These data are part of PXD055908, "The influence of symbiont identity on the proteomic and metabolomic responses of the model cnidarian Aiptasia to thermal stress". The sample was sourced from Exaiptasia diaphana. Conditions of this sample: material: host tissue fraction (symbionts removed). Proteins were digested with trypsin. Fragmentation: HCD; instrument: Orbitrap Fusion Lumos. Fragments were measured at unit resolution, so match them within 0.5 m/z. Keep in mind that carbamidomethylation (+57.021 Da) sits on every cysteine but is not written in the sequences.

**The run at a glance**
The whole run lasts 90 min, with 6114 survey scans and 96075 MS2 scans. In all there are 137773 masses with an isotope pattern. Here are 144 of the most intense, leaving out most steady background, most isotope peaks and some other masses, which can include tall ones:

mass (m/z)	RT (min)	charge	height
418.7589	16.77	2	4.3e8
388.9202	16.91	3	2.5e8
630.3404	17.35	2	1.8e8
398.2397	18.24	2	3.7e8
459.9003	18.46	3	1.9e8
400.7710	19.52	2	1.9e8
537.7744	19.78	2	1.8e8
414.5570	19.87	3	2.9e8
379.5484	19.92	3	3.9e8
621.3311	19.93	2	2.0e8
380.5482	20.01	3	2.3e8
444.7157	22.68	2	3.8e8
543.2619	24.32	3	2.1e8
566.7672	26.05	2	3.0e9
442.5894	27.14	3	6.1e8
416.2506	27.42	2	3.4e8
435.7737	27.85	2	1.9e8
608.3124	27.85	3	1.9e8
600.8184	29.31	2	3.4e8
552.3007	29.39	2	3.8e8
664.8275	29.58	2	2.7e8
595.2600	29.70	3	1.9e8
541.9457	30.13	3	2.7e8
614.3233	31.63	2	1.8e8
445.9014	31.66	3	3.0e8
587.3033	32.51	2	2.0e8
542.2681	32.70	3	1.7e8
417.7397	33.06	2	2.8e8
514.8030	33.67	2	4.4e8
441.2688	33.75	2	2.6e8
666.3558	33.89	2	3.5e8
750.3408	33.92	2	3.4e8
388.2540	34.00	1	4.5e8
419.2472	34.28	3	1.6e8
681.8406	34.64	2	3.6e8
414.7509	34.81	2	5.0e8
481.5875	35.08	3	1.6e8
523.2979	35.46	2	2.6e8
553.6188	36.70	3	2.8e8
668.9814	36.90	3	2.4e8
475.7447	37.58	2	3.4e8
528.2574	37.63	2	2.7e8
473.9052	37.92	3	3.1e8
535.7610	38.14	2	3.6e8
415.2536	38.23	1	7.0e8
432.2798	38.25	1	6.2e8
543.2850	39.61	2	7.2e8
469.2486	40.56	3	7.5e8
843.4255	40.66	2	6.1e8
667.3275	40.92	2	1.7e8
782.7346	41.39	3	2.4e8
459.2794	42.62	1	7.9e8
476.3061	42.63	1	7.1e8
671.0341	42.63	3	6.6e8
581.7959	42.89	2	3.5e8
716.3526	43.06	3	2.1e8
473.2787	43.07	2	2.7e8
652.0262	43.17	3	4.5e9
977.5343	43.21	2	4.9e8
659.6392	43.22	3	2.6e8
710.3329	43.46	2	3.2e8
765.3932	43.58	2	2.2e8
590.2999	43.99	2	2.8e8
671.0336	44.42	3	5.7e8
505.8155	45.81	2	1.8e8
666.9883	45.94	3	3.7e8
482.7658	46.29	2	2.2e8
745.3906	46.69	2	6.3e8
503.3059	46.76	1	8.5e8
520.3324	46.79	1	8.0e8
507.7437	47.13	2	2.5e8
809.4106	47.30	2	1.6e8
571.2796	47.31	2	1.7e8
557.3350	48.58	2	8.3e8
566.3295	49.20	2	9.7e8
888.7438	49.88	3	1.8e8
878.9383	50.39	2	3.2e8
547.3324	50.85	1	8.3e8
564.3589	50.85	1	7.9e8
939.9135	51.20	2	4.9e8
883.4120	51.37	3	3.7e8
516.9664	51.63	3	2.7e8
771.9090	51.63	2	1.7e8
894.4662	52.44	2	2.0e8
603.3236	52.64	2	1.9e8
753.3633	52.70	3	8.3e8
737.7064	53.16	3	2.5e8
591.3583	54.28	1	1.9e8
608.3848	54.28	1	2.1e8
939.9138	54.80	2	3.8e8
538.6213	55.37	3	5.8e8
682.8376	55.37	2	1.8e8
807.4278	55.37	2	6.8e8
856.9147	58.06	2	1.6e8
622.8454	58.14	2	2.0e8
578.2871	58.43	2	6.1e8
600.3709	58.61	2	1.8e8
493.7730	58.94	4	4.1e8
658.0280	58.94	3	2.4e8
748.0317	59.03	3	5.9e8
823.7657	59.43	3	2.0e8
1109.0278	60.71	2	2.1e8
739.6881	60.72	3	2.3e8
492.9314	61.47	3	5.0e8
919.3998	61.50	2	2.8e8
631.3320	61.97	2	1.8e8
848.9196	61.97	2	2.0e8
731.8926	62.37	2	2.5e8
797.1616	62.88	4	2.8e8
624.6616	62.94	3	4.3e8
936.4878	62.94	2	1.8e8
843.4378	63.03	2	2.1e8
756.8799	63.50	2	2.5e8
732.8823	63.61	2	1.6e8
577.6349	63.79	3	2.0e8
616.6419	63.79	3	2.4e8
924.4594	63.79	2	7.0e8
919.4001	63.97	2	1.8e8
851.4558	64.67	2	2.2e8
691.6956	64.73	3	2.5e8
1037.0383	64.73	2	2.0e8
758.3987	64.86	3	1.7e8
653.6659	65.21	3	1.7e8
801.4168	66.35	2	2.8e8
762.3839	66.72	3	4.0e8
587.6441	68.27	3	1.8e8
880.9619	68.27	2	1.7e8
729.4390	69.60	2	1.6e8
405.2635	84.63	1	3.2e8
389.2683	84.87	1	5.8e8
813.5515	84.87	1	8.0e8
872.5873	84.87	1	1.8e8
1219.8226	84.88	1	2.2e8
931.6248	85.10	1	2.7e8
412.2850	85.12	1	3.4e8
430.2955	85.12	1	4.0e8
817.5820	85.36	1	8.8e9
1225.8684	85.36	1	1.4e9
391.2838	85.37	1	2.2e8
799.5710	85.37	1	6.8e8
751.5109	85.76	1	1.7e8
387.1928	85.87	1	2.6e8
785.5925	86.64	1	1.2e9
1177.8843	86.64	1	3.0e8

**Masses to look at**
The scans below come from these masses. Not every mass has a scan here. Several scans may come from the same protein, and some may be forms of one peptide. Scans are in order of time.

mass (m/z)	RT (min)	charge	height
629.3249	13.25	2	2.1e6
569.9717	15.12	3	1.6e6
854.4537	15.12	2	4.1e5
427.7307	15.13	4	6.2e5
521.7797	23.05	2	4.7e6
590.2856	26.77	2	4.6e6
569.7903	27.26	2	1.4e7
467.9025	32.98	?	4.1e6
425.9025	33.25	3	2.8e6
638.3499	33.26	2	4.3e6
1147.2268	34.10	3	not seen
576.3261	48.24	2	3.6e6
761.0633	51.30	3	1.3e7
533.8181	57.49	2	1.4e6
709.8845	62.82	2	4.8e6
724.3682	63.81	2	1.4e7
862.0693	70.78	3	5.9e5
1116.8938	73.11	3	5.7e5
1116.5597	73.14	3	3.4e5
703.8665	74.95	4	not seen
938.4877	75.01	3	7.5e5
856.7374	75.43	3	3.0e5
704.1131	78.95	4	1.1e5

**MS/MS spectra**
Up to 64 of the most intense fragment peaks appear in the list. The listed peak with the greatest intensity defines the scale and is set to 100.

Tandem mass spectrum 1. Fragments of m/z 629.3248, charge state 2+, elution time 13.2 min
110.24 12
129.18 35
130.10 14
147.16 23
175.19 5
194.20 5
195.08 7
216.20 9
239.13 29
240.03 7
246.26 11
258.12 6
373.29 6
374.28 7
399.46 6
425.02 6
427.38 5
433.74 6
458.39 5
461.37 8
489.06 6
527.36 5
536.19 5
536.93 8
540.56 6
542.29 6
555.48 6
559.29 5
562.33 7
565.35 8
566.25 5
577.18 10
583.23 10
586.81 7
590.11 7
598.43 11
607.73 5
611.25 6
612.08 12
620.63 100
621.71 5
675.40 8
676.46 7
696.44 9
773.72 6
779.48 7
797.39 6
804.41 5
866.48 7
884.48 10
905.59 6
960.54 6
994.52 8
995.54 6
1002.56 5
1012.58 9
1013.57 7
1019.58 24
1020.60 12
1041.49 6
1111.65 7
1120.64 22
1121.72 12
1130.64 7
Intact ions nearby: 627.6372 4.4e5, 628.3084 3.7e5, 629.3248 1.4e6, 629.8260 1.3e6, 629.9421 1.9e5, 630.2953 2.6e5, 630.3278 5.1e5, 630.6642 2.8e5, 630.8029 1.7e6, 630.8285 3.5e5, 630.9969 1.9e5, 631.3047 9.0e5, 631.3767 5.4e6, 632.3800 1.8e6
Sequence: HTNTELTSQVK, probability 99%
From: WH1 domain-containing protein (A0A913XQZ1)
What each peak is: [(620.63, "parent-18^2+"), (129.18, "y1-18"), (239.13, "b2"), (1019.58, "y9"), (147.16, "y1"), (1120.64, "y10"), (1121.72, "y10 iso1"), (1020.60, "y9 iso1"), (246.26, "y2"), (884.48, "b8"), (583.23, "b5"), (696.44, "b6"), (1012.58, "b9"), (994.52, "b9-18"), (565.35, "b5-18"), (461.37, "y4"), (675.40, "y6"), (866.48, "b8-18"), (562.33, "y5"), (374.28, "y3"), (779.48, "b7-18"), (1111.65, "b10"), (905.59, "y8"), (797.39, "b7"), (804.41, "y7"), (1002.56, "y9-17")]

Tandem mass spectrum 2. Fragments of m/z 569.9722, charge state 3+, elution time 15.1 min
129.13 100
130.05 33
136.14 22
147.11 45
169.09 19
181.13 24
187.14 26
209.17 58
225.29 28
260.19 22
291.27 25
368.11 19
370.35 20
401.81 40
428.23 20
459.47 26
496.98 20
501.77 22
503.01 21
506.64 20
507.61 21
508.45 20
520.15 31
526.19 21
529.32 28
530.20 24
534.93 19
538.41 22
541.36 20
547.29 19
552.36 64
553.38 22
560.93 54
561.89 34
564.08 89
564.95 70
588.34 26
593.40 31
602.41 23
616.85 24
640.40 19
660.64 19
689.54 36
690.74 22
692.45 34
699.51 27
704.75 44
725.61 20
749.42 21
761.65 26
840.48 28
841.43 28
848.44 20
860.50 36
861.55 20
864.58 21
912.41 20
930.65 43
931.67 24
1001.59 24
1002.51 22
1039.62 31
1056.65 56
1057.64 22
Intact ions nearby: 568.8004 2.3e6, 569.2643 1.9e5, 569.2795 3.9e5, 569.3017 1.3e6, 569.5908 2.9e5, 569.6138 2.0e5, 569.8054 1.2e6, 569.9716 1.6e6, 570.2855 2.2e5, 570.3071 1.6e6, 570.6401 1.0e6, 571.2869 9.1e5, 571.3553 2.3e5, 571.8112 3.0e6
Sequence: EGISHKPVGNTEAQLK, probability 99%
From: a variant or close relative of WH1 domain-containing protein (A0A913XQZ1)
What each peak is: [(129.13, "y1-18"), (564.08, "parent-18^3+"), (1056.65, "y10"), (560.93, "b11^2+"), (147.11, "y1"), (704.75, "y13^2+"), (689.54, "y6"), (860.50, "y8"), (761.65, "y14^2+"), (588.34, "y5"), (459.47, "y4"), (187.14, "b2"), (1001.59, "b10-18"), (260.19, "y2"), (1057.64, "y10 iso1"), (749.42, "b7"), (370.35, "y3-18"), (861.55, "y8 iso1"), (848.44, "b8"), (169.09, "b2-18")]

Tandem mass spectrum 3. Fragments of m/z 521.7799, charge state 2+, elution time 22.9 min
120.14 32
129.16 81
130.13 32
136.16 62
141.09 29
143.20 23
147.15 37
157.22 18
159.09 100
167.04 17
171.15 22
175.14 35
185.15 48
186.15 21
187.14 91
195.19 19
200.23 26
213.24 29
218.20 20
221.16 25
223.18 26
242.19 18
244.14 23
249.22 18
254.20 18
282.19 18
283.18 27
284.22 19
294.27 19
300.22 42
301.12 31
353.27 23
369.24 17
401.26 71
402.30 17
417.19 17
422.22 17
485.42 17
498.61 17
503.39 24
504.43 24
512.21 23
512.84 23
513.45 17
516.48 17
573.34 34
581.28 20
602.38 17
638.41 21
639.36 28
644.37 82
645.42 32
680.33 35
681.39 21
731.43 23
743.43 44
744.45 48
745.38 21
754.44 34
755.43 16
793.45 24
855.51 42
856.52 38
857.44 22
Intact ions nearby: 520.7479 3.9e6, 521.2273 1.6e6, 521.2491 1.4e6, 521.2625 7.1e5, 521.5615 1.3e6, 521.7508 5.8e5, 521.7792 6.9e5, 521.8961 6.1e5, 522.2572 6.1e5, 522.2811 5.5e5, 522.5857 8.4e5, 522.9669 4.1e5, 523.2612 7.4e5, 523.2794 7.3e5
Sequence: SVLVAGDPER, probability 99%
From: Malate dehydrogenase (A0A913WYX6)
What each peak is: [(159.09, "a2"), (187.14, "b2"), (644.37, "y6"), (401.26, "y3"), (743.43, "y7"), (300.22, "b3"), (856.52, "y8"), (175.14, "y1"), (573.34, "y5"), (645.42, "y6 iso1"), (512.84, "parent-18^2+"), (857.44, "y8 iso1"), (157.22, "y1-18"), (282.19, "b3-18"), (402.30, "y3 iso1")]

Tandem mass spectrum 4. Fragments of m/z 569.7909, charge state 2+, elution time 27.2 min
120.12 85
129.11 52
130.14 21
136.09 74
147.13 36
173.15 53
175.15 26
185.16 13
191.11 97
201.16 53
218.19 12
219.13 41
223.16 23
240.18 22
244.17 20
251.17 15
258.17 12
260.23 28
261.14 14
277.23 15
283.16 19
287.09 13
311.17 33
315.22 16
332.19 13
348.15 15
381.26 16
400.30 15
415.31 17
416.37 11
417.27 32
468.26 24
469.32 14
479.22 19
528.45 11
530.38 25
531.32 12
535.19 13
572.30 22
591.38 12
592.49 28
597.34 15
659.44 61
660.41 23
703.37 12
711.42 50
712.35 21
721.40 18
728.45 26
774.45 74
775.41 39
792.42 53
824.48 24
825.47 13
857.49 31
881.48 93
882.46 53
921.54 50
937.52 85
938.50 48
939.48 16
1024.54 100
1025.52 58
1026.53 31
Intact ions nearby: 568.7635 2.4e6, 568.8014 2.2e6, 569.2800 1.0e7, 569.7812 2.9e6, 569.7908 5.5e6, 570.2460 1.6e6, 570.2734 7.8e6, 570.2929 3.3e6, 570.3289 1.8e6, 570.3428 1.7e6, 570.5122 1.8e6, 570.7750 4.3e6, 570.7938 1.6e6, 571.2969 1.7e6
Sequence: GSLGLNESYAK, probability 99%
From: MARVEL domain-containing protein (A0A913XWP2)
What each peak is: [(881.48, "y8"), (136.09, "Imm-Y"), (882.46, "y8 iso1"), (129.11, "y1-18"), (711.42, "y6"), (921.54, "b9"), (147.13, "y1"), (468.26, "y4"), (824.48, "y7"), (240.18, "b3-18"), (712.35, "y6 iso1"), (315.22, "b4"), (381.26, "y3"), (597.34, "y5"), (825.47, "y7 iso1"), (287.09, "a4"), (218.19, "y2"), (258.17, "b3")]

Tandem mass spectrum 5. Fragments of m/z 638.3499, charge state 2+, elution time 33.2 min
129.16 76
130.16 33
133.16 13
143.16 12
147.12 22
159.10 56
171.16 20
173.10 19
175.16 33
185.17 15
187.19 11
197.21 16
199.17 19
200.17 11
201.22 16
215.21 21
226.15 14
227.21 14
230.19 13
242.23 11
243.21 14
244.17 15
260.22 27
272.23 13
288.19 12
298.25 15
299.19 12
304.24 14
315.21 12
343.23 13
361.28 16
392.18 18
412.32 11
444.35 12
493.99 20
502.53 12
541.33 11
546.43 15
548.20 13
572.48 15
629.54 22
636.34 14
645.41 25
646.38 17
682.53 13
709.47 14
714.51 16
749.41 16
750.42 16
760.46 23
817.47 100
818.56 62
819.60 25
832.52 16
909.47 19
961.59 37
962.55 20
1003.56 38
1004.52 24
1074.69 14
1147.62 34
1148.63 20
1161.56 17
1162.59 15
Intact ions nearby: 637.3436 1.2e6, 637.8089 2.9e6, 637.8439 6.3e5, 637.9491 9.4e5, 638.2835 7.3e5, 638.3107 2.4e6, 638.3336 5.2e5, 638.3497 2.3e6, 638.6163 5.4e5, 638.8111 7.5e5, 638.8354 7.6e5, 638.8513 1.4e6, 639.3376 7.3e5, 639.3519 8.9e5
Sequence: KWETELQTLK, probability 99%
From: WH1 domain-containing protein (A0A913XQZ1)
What each peak is: [(129.16, "y1-18"), (159.10, "Imm-W"), (961.59, "y8"), (1147.62, "y9"), (260.22, "y2"), (147.12, "y1"), (629.54, "parent-18^2+"), (1148.63, "y9 iso1"), (962.55, "y8 iso1"), (361.28, "y3"), (832.52, "y7"), (298.25, "b2-17"), (243.21, "y2-17"), (343.23, "y3-18"), (444.35, "b3"), (315.21, "b2"), (242.23, "y2-18")]

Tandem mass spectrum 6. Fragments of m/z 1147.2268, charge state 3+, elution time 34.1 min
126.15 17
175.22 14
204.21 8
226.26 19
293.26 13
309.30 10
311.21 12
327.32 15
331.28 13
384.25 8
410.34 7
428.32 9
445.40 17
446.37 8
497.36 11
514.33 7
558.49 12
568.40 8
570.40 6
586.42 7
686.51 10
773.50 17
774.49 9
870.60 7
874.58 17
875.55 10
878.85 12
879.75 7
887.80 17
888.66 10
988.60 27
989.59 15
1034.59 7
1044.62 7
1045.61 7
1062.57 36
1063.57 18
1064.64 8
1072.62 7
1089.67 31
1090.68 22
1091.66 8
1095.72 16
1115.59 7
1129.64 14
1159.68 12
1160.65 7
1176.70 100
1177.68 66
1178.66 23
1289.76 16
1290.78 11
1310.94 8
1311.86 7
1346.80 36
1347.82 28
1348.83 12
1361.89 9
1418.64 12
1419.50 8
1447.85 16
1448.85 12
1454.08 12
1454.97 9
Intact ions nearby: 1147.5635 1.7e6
Sequence: GSTSSLANTSRPSSGTSSPQTTGISTNTSQINGVR selected as M+1, probability 70%; alternatively GSTSSLANTSRPSSGTSSPQTTGISTN(+0.98)TSQINGVR, probability 20%
Deamidation and a 13C precursor both add about 1 Da.
From: WH1 domain-containing protein (A0A913XQZ1)
What each peak is, assuming the first: [(1176.70, "y11"), (1177.68, "y11 iso1"), (1346.80, "y13"), (1062.57, "b11"), (1089.67, "y10"), (1347.82, "y13 iso1"), (988.60, "y9"), (1090.68, "y10 iso1"), (1063.57, "b11 iso1"), (874.58, "y8"), (773.50, "y7"), (887.80, "y17^2+"), (445.40, "y4"), (1447.85, "y14"), (1289.76, "y12"), (989.59, "y9 iso1"), (175.22, "y1"), (331.28, "y3"), (1454.08, "y29^2+"), (1418.64, "y28^2+"), (1448.85, "y14 iso1"), (558.49, "y5"), (1159.68, "b12"), (1290.78, "y12 iso1"), (875.55, "y8 iso1"), (686.51, "y6"), (774.49, "y7 iso1"), (428.32, "y4-17"), (1310.94, "y26^2+"), (1072.62, "y10-17"), (1034.59, "a11"), (586.42, "b7-18"), (1160.65, "b12 iso1"), (410.34, "b9^2+")]

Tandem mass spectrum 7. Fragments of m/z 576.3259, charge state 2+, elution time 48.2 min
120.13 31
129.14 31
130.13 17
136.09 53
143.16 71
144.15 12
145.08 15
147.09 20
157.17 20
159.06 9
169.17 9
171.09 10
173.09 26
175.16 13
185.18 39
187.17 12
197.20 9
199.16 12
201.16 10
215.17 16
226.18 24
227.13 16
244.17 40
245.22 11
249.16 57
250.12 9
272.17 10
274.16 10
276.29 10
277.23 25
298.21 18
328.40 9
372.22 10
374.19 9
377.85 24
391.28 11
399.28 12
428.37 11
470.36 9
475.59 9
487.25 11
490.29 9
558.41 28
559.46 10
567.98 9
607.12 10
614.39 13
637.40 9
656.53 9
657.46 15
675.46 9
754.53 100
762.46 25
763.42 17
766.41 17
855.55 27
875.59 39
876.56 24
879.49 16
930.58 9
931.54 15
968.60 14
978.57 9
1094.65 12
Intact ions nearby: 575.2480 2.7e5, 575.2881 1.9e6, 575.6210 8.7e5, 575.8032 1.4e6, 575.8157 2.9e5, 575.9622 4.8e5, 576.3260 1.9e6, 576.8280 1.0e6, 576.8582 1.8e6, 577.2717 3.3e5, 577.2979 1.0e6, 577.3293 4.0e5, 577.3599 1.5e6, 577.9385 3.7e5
Sequence: YLLSGQVFPK, probability 99%
From: Alkylglycerone-phosphate synthase (A0A913XLM2)
What each peak is: [(249.16, "a2"), (244.17, "y2"), (875.59, "y8"), (120.13, "Imm-F"), (129.14, "y1-18"), (277.23, "b2"), (762.46, "y7"), (226.18, "y2-18"), (876.56, "y8 iso1"), (147.09, "y1"), (391.28, "y3"), (372.22, "b3-18"), (675.46, "y6"), (490.29, "y4")]

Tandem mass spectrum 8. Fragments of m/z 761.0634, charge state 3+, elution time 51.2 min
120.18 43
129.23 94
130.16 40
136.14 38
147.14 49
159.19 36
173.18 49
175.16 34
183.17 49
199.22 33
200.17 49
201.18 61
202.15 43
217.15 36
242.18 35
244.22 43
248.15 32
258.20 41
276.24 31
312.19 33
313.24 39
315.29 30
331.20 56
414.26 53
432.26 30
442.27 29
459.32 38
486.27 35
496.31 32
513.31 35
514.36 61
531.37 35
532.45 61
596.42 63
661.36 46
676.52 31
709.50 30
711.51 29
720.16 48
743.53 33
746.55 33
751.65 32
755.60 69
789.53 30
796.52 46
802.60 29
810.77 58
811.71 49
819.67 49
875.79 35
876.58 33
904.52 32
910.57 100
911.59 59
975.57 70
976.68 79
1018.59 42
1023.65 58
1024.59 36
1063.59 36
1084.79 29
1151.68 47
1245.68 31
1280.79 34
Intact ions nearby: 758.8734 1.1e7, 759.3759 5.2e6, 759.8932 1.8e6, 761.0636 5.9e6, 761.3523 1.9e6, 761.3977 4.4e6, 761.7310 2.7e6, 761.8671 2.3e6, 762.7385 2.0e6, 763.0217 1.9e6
Sequence: LSESNLQASAEQLNSLHQAIK, probability 99%
From: WH1 domain-containing protein (A0A913XQZ1)
What each peak is: [(910.57, "y8"), (976.68, "y18^2+"), (755.60, "y14^2+"), (596.42, "y5"), (201.18, "b2"), (911.59, "y8 iso1"), (1023.65, "y9"), (331.20, "y3"), (173.18, "a2"), (147.14, "y1"), (183.17, "b2-18"), (819.67, "y15^2+"), (720.16, "y13^2+"), (1151.68, "y10"), (796.52, "y7"), (313.24, "y3-18"), (459.32, "y4"), (1024.59, "y9 iso1"), (513.31, "b5-18"), (531.37, "b5"), (1280.79, "y11"), (743.53, "b14^2+"), (312.19, "b3-18"), (676.52, "y12^2+"), (709.50, "y6"), (442.27, "y4-17"), (1084.79, "y20^2+")]

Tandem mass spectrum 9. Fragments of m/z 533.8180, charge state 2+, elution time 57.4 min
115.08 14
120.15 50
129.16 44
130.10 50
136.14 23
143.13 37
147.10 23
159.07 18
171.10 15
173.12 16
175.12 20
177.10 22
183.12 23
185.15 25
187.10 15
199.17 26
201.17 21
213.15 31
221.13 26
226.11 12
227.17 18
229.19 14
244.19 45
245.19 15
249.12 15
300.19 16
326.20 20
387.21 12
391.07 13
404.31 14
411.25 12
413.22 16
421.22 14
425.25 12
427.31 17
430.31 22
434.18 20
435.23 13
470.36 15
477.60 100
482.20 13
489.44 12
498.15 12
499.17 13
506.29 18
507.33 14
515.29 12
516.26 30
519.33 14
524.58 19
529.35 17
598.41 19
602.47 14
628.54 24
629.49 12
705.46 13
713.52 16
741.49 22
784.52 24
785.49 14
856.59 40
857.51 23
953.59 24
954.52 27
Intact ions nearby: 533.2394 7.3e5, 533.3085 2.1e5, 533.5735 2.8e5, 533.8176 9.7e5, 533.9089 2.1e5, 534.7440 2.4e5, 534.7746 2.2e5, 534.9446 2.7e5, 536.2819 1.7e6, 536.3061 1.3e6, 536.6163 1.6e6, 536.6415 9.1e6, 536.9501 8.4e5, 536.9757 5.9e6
Sequence: IPDIVVWPK, probability 99%
From: Alkylglycerone-phosphate synthase (A0A913XLM2)
What each peak is: [(477.60, "y8^2+"), (130.10, "y1-17"), (244.19, "y2"), (129.16, "y1-18"), (856.59, "y7"), (628.54, "y5"), (953.59, "y8"), (857.51, "y7 iso1"), (147.10, "y1"), (183.12, "a2"), (430.31, "y3"), (741.49, "y6"), (326.20, "b3"), (227.17, "y2-17"), (159.07, "Imm-W"), (529.35, "y4"), (413.22, "y3-17"), (421.22, "b4-18"), (629.49, "y5 iso1")]

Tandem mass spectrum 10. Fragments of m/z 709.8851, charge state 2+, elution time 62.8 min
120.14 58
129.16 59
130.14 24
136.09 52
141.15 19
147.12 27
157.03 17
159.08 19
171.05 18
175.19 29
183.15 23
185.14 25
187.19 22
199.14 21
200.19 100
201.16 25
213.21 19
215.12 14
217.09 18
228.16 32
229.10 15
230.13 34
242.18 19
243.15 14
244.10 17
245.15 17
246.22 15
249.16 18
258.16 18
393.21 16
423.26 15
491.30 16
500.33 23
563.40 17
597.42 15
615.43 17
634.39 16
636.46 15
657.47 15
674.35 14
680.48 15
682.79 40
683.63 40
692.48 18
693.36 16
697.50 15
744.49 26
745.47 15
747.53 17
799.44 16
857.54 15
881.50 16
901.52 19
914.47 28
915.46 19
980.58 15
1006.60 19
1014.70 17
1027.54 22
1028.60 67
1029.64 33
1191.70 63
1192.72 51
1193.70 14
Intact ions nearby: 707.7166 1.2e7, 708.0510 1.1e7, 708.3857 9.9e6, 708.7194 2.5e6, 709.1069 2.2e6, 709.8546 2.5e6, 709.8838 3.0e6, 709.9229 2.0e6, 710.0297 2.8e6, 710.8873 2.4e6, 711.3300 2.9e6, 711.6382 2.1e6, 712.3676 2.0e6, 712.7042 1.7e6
Sequence: NIYGNIEDIIVR, probability 99%
From: Alkylglycerone-phosphate synthase (A0A913XLM2)
What each peak is: [(200.19, "a2"), (1028.60, "y9"), (1191.70, "y10"), (136.09, "Imm-Y"), (1192.72, "y10 iso1"), (1029.64, "y9 iso1"), (228.16, "b2"), (175.19, "y1"), (744.49, "y6"), (500.33, "y4"), (901.52, "b8-18"), (615.43, "y5"), (597.42, "y5-18"), (745.47, "y6 iso1"), (857.54, "y7"), (657.47, "b6-18")]

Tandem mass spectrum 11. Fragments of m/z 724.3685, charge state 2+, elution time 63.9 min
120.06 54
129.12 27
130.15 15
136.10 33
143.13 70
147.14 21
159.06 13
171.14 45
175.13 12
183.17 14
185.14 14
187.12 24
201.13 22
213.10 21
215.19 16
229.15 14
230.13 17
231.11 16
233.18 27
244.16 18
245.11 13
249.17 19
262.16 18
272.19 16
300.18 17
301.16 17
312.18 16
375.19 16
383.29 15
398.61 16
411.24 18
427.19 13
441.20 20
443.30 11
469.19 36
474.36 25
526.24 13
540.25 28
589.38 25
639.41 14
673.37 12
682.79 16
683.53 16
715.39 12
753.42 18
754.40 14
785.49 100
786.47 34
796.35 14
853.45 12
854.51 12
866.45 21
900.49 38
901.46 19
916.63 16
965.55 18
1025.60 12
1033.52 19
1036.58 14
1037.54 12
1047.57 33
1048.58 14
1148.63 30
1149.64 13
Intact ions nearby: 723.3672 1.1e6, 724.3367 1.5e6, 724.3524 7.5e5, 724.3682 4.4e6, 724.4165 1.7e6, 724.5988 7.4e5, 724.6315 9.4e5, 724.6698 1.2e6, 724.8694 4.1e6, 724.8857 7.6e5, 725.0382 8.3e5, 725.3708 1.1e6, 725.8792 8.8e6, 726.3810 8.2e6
Sequence: GLETFDPVDVLDK, probability 99%
From: Malate dehydrogenase (A0A913WYX6)
What each peak is: [(785.49, "y7"), (143.13, "a2"), (120.06, "Imm-F"), (171.14, "b2"), (900.49, "y8"), (786.47, "y7 iso1"), (1047.57, "y9"), (1148.63, "y10"), (129.12, "y1-18"), (474.36, "y4"), (589.38, "y5"), (147.14, "y1"), (901.46, "y8 iso1"), (244.16, "y2-18"), (262.16, "y2"), (300.18, "b3"), (272.19, "a3"), (375.19, "y3"), (383.29, "b4-18"), (639.41, "y11^2+"), (1048.58, "y9 iso1"), (1149.64, "y10 iso1"), (715.39, "parent-18^2+")]

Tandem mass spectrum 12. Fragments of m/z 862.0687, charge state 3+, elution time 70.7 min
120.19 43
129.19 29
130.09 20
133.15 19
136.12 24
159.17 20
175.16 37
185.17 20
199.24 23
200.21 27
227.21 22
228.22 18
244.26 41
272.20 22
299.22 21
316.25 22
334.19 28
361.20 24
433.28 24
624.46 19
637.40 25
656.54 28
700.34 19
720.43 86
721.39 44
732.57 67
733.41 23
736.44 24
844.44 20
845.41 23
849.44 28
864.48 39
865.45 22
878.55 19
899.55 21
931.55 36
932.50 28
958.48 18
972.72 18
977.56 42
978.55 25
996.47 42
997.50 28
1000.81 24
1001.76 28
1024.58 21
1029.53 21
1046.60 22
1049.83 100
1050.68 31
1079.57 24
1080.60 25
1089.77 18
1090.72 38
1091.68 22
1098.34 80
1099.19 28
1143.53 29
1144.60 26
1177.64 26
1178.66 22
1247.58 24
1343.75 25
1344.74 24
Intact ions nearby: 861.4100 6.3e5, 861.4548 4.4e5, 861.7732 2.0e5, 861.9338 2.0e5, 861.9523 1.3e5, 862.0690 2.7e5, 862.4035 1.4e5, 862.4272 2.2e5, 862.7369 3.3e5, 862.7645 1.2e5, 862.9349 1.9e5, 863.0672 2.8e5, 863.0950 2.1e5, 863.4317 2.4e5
Sequence: IANLGQCFAAINPAM(+15.99)FEPGFEDR, probability 90%
From: Malate dehydrogenase (A0A913WYX6)
What each peak is: [(720.43, "y6"), (120.19, "Imm-F"), (996.47, "y8"), (175.16, "y1"), (1143.53, "y9"), (849.44, "y7"), (656.54, "y11^2+"), (997.50, "y8 iso1"), (1144.60, "y9 iso1"), (637.40, "b12^2+"), (272.20, "y2-18"), (1046.60, "b10"), (299.22, "b3"), (1029.53, "b10-17"), (185.17, "b2"), (958.48, "b9-17"), (972.72, "b18-18^2+")]

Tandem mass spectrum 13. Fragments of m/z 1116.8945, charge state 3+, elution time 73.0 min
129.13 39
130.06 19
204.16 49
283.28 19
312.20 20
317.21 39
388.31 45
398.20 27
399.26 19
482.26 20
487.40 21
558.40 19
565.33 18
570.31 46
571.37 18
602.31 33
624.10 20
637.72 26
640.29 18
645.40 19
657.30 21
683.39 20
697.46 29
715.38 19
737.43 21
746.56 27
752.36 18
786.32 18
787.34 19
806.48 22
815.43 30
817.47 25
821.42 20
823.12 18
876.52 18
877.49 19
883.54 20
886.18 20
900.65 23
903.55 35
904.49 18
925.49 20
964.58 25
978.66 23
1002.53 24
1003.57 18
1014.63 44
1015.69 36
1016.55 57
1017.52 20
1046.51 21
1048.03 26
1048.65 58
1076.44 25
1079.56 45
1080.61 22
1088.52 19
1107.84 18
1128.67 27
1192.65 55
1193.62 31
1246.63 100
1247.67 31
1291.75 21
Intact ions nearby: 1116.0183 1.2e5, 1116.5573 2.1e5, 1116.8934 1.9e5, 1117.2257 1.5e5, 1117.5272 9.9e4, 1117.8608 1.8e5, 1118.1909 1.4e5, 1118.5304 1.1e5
Sequence: EVTLGTNPISVAAPGQDGDSFVLDM(+15.99)ATSAVALGK selected as M+1, probability 90%
From: Malate dehydrogenase (A0A913WYX6)
What each peak is: [(1192.65, "y12"), (204.16, "y2"), (388.31, "y4"), (1079.56, "y11"), (129.13, "y1-18"), (317.21, "y3"), (1193.62, "y12 iso1"), (697.46, "b7-18"), (746.56, "y8"), (1048.03, "y21^2+"), (817.47, "y9"), (964.58, "y10"), (1080.61, "y11 iso1"), (487.40, "y5"), (1291.75, "y13"), (312.20, "b3-18"), (925.49, "b9"), (482.26, "b5-18"), (558.40, "y6"), (715.38, "b7"), (645.40, "y7")]

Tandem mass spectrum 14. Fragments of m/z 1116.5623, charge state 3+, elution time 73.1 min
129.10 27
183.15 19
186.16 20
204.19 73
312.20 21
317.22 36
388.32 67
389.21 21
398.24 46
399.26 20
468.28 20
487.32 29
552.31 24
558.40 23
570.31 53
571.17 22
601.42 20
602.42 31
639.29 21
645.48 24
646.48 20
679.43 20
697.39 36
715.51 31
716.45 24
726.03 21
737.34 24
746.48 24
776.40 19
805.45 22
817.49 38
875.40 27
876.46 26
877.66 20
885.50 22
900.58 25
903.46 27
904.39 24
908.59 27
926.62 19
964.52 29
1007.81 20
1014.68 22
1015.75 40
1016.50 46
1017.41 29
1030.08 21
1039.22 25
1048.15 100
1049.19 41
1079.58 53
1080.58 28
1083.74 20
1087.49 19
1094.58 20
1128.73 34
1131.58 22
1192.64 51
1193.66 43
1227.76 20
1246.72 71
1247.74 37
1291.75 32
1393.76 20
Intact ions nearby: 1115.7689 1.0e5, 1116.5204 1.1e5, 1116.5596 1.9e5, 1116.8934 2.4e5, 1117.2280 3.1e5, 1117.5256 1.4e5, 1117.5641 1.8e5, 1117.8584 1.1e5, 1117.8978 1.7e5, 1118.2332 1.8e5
Sequence: EVTLGTNPISVAAPGQDGDSFVLDM(+15.99)ATSAVALGK, probability 90%
From: Malate dehydrogenase (A0A913WYX6)
What each peak is: [(1048.15, "y21^2+"), (204.19, "y2"), (388.32, "y4"), (1079.58, "y11"), (1192.64, "y12"), (1193.66, "y12 iso1"), (817.49, "y9"), (317.22, "y3"), (697.39, "b7-18"), (1291.75, "y13"), (715.51, "b7"), (487.32, "y5"), (964.52, "y10"), (1080.58, "y11 iso1"), (129.10, "y1-18"), (908.59, "b9-17"), (1039.22, "y21-18^2+"), (645.48, "y7"), (746.48, "y8"), (558.40, "y6"), (312.20, "b3-18"), (389.21, "y4 iso1"), (1094.58, "b11-17"), (1083.74, "y22^2+"), (601.42, "b6"), (186.16, "y2-18")]

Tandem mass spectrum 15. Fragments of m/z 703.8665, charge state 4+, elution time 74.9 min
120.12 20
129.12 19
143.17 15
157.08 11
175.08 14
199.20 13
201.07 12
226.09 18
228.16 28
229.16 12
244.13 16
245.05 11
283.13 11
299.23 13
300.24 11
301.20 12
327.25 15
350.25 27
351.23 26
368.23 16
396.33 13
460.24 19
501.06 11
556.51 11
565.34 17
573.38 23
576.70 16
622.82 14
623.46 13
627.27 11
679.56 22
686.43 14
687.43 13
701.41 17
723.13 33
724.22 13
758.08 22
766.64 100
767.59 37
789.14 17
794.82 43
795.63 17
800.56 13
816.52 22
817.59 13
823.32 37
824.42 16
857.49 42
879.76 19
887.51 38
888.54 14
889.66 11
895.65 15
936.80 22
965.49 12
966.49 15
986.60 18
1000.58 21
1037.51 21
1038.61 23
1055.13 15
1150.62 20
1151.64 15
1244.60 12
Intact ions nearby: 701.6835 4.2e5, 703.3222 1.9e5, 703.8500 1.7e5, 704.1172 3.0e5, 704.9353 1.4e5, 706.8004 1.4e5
Sequence: ENGIQYHVNLLSSLDELADKLGVER, probability 99%
From: Malate dehydrogenase (A0A913WYX6)
What each peak is: [(766.64, "y14^2+"), (857.49, "y23^3+"), (887.51, "y8"), (823.32, "y15^2+"), (723.13, "y13^2+"), (573.38, "y5"), (816.52, "y7"), (936.80, "y17^2+"), (679.56, "y12^2+"), (1037.51, "b9-18"), (1000.58, "y9"), (1150.62, "b10-18"), (460.24, "y4"), (879.76, "y16^2+"), (226.09, "b2-18"), (565.34, "y10^2+"), (701.41, "y6"), (244.13, "b2"), (1151.64, "b10-18 iso1"), (888.54, "y8 iso1"), (175.08, "y1"), (622.82, "y11^2+"), (817.59, "y7 iso1"), (1244.60, "y11"), (301.20, "b3"), (283.13, "b3-18"), (157.08, "y1-18")]

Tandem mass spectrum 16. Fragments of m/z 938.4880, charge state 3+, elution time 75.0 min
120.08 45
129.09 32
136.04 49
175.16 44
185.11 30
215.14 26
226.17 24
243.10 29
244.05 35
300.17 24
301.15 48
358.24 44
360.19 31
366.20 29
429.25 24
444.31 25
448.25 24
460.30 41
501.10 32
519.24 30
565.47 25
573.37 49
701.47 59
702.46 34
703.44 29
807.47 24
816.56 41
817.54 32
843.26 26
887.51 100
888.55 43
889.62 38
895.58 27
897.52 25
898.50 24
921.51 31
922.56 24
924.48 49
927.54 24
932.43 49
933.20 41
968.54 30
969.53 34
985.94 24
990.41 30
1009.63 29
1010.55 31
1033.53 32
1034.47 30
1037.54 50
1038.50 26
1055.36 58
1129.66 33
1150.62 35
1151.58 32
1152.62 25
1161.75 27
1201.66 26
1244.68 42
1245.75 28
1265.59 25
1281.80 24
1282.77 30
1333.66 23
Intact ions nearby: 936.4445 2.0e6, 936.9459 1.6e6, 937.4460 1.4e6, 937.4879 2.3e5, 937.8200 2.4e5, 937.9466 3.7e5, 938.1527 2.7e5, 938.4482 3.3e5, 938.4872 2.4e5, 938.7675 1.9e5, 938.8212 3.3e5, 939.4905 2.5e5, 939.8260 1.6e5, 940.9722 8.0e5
Sequence: ENGIQYHVNLLSSLDELADKLGVER selected as M+1, probability 99%
From: Malate dehydrogenase (A0A913WYX6)
What each peak is: [(887.51, "y8"), (701.47, "y6"), (1037.54, "b9-18"), (924.48, "b8-17"), (932.43, "parent-18^3+"), (136.04, "Imm-Y"), (573.37, "y5"), (301.15, "b3"), (175.16, "y1"), (888.55, "y8 iso1"), (1244.68, "y11"), (460.30, "y4"), (816.56, "y7"), (244.05, "b2"), (1150.62, "b10-18"), (702.46, "y6 iso1"), (1129.66, "y10"), (1245.75, "y11 iso1"), (565.47, "y10^2+"), (444.31, "y8^2+"), (1281.80, "b11"), (927.54, "y17-18^2+"), (226.17, "b2-18"), (985.94, "y18^2+")]

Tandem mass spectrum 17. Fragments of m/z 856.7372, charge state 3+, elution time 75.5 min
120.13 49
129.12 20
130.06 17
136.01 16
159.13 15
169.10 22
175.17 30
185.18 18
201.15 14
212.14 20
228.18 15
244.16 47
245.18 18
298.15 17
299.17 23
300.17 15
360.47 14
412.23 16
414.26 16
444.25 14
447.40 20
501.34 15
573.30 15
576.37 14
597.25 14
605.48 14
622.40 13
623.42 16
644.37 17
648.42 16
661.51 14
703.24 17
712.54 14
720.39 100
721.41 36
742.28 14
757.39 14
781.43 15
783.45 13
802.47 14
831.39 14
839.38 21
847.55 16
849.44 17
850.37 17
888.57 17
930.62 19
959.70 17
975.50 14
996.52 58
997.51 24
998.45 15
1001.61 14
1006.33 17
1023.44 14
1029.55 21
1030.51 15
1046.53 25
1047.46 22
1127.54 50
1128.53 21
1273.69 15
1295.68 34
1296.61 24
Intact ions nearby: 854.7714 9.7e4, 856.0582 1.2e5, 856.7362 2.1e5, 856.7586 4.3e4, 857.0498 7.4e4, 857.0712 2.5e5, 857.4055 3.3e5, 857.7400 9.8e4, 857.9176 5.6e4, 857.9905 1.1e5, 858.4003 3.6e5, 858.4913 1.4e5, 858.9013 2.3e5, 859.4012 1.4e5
Compared with scan 12, this peptide measures about 15.99 Da lighter. Recurring here: that scan's b2, b3, b10, y1, y6, y7 and y8. Moved by the same mass, divided by the ion's charge: that scan's y9 to 1127.54, y11^2+ to 648.42.
Sequence: IANLGQCFAAINPAMFEPGFEDR, probability 99%
From: Malate dehydrogenase (A0A913WYX6)
What each peak is: [(720.39, "y6"), (996.52, "y8"), (1127.54, "y9"), (120.13, "Imm-F"), (1295.68, "y11"), (175.17, "y1"), (1046.53, "b10"), (1296.61, "y11 iso1"), (997.51, "y8 iso1"), (299.17, "b3"), (1128.53, "y9 iso1"), (1029.55, "b10-17"), (185.18, "b2"), (849.44, "y7"), (412.23, "b4"), (623.42, "y5"), (648.42, "y11^2+"), (1030.51, "b10-17 iso1"), (1273.69, "b12"), (831.39, "y7-18"), (712.54, "b14-18^2+"), (597.25, "b6"), (975.50, "b9"), (757.39, "b7")]

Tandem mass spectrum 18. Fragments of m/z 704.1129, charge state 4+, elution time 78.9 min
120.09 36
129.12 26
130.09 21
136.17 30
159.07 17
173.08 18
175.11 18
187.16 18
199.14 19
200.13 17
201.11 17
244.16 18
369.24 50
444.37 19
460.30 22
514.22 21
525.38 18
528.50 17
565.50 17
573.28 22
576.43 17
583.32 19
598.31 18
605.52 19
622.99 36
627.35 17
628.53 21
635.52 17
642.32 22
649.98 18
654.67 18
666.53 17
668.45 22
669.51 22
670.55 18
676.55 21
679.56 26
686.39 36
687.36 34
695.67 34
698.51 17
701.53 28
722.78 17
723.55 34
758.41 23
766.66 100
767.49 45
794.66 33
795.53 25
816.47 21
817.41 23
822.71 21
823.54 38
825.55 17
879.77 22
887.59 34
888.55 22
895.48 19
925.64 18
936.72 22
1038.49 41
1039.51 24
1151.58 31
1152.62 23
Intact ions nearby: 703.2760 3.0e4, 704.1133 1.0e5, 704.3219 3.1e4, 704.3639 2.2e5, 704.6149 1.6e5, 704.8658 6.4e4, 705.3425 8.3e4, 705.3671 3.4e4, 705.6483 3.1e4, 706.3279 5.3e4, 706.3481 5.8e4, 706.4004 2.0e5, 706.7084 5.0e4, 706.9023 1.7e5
Relative to scan 15, the neutral mass is about 0.99 Da heavier. The peaks in common include scan 15's y7, y8, y10^2+, y11^2+, y12^2+, y14^2+, y16^2+ and y17^2+.
Sequence: EN(+0.98)GIQYHVNLLSSLDELADKLGVER, probability 60%; alternatively ENGIQYHVN(+0.98)LLSSLDELADKLGVER, probability 15%; alternatively ENGIQ(+0.98)YHVNLLSSLDELADKLGVER, probability 15%
From: Malate dehydrogenase (A0A913WYX6)
What each peak is, assuming the first: [(766.66, "y14^2+"), (1038.49, "b9-18"), (622.99, "y11^2+"), (887.59, "y8"), (1151.58, "b10-18"), (136.17, "Imm-Y"), (701.53, "y6"), (679.56, "y12^2+"), (1039.51, "b9-18 iso1"), (573.28, "y5"), (888.55, "y8 iso1"), (879.77, "y16^2+"), (936.72, "y17^2+"), (460.30, "y4"), (816.47, "y7"), (676.55, "b12-18^2+"), (444.37, "y8^2+"), (175.11, "y1"), (525.38, "b5-18"), (565.50, "y10^2+")]

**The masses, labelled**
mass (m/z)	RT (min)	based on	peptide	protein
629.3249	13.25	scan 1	HTNTELTSQVK	WH1 domain-containing protein (A0A913XQZ1)
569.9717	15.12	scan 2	EGISHKPVGNTEAQLK	a variant or close relative of WH1 domain-containing protein (A0A913XQZ1)
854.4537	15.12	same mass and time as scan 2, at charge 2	EGISHKPVGNTEAQLK	a variant or close relative of WH1 domain-containing protein (A0A913XQZ1)
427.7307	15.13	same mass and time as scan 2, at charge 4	EGISHKPVGNTEAQLK	a variant or close relative of WH1 domain-containing protein (A0A913XQZ1)
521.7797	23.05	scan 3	SVLVAGDPER	Malate dehydrogenase (A0A913WYX6)
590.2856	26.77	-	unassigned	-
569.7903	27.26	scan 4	GSLGLNESYAK	MARVEL domain-containing protein (A0A913XWP2)
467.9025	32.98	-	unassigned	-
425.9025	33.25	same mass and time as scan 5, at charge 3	KWETELQTLK	WH1 domain-containing protein (A0A913XQZ1)
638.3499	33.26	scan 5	KWETELQTLK	WH1 domain-containing protein (A0A913XQZ1)
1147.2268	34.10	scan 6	GSTSSLANTSRPSSGTSSPQTTGISTNTSQINGVR selected as M+1 (uncertain)	WH1 domain-containing protein (A0A913XQZ1)
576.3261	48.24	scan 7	YLLSGQVFPK	Alkylglycerone-phosphate synthase (A0A913XLM2)
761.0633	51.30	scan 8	LSESNLQASAEQLNSLHQAIK	WH1 domain-containing protein (A0A913XQZ1)
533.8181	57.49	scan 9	IPDIVVWPK	Alkylglycerone-phosphate synthase (A0A913XLM2)
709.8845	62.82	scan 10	NIYGNIEDIIVR	Alkylglycerone-phosphate synthase (A0A913XLM2)
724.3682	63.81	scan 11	GLETFDPVDVLDK	Malate dehydrogenase (A0A913WYX6)
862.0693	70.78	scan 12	IANLGQCFAAINPAM(+15.99)FEPGFEDR	Malate dehydrogenase (A0A913WYX6)
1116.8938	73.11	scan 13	EVTLGTNPISVAAPGQDGDSFVLDM(+15.99)ATSAVALGK selected as M+1	Malate dehydrogenase (A0A913WYX6)
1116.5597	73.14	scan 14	EVTLGTNPISVAAPGQDGDSFVLDM(+15.99)ATSAVALGK	Malate dehydrogenase (A0A913WYX6)
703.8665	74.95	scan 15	ENGIQYHVNLLSSLDELADKLGVER	Malate dehydrogenase (A0A913WYX6)
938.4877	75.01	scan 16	ENGIQYHVNLLSSLDELADKLGVER selected as M+1	Malate dehydrogenase (A0A913WYX6)
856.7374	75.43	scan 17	IANLGQCFAAINPAMFEPGFEDR	Malate dehydrogenase (A0A913WYX6)
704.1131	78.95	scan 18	EN(+0.98)GIQYHVNLLSSLDELADKLGVER (uncertain)	Malate dehydrogenase (A0A913WYX6)

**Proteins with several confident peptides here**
- Scans 1, 2, 5, 6 and 8: 5 peptides of WH1 domain-containing protein (A0A913XQZ1) or of its close relatives.
- Scans 3, 11, 12, 13, 14, 15, 16, 17 and 18: 5 peptides of Malate dehydrogenase (A0A913WYX6). These scans cover residues 177-210, 231-243, 293-315, 334-343 and 352-376 of its 382 residues.
- Scans 7, 9 and 10: 3 peptides of Alkylglycerone-phosphate synthase (A0A913XLM2). These scans cover residues 71-80, 158-166 and 277-288 of its 611 residues.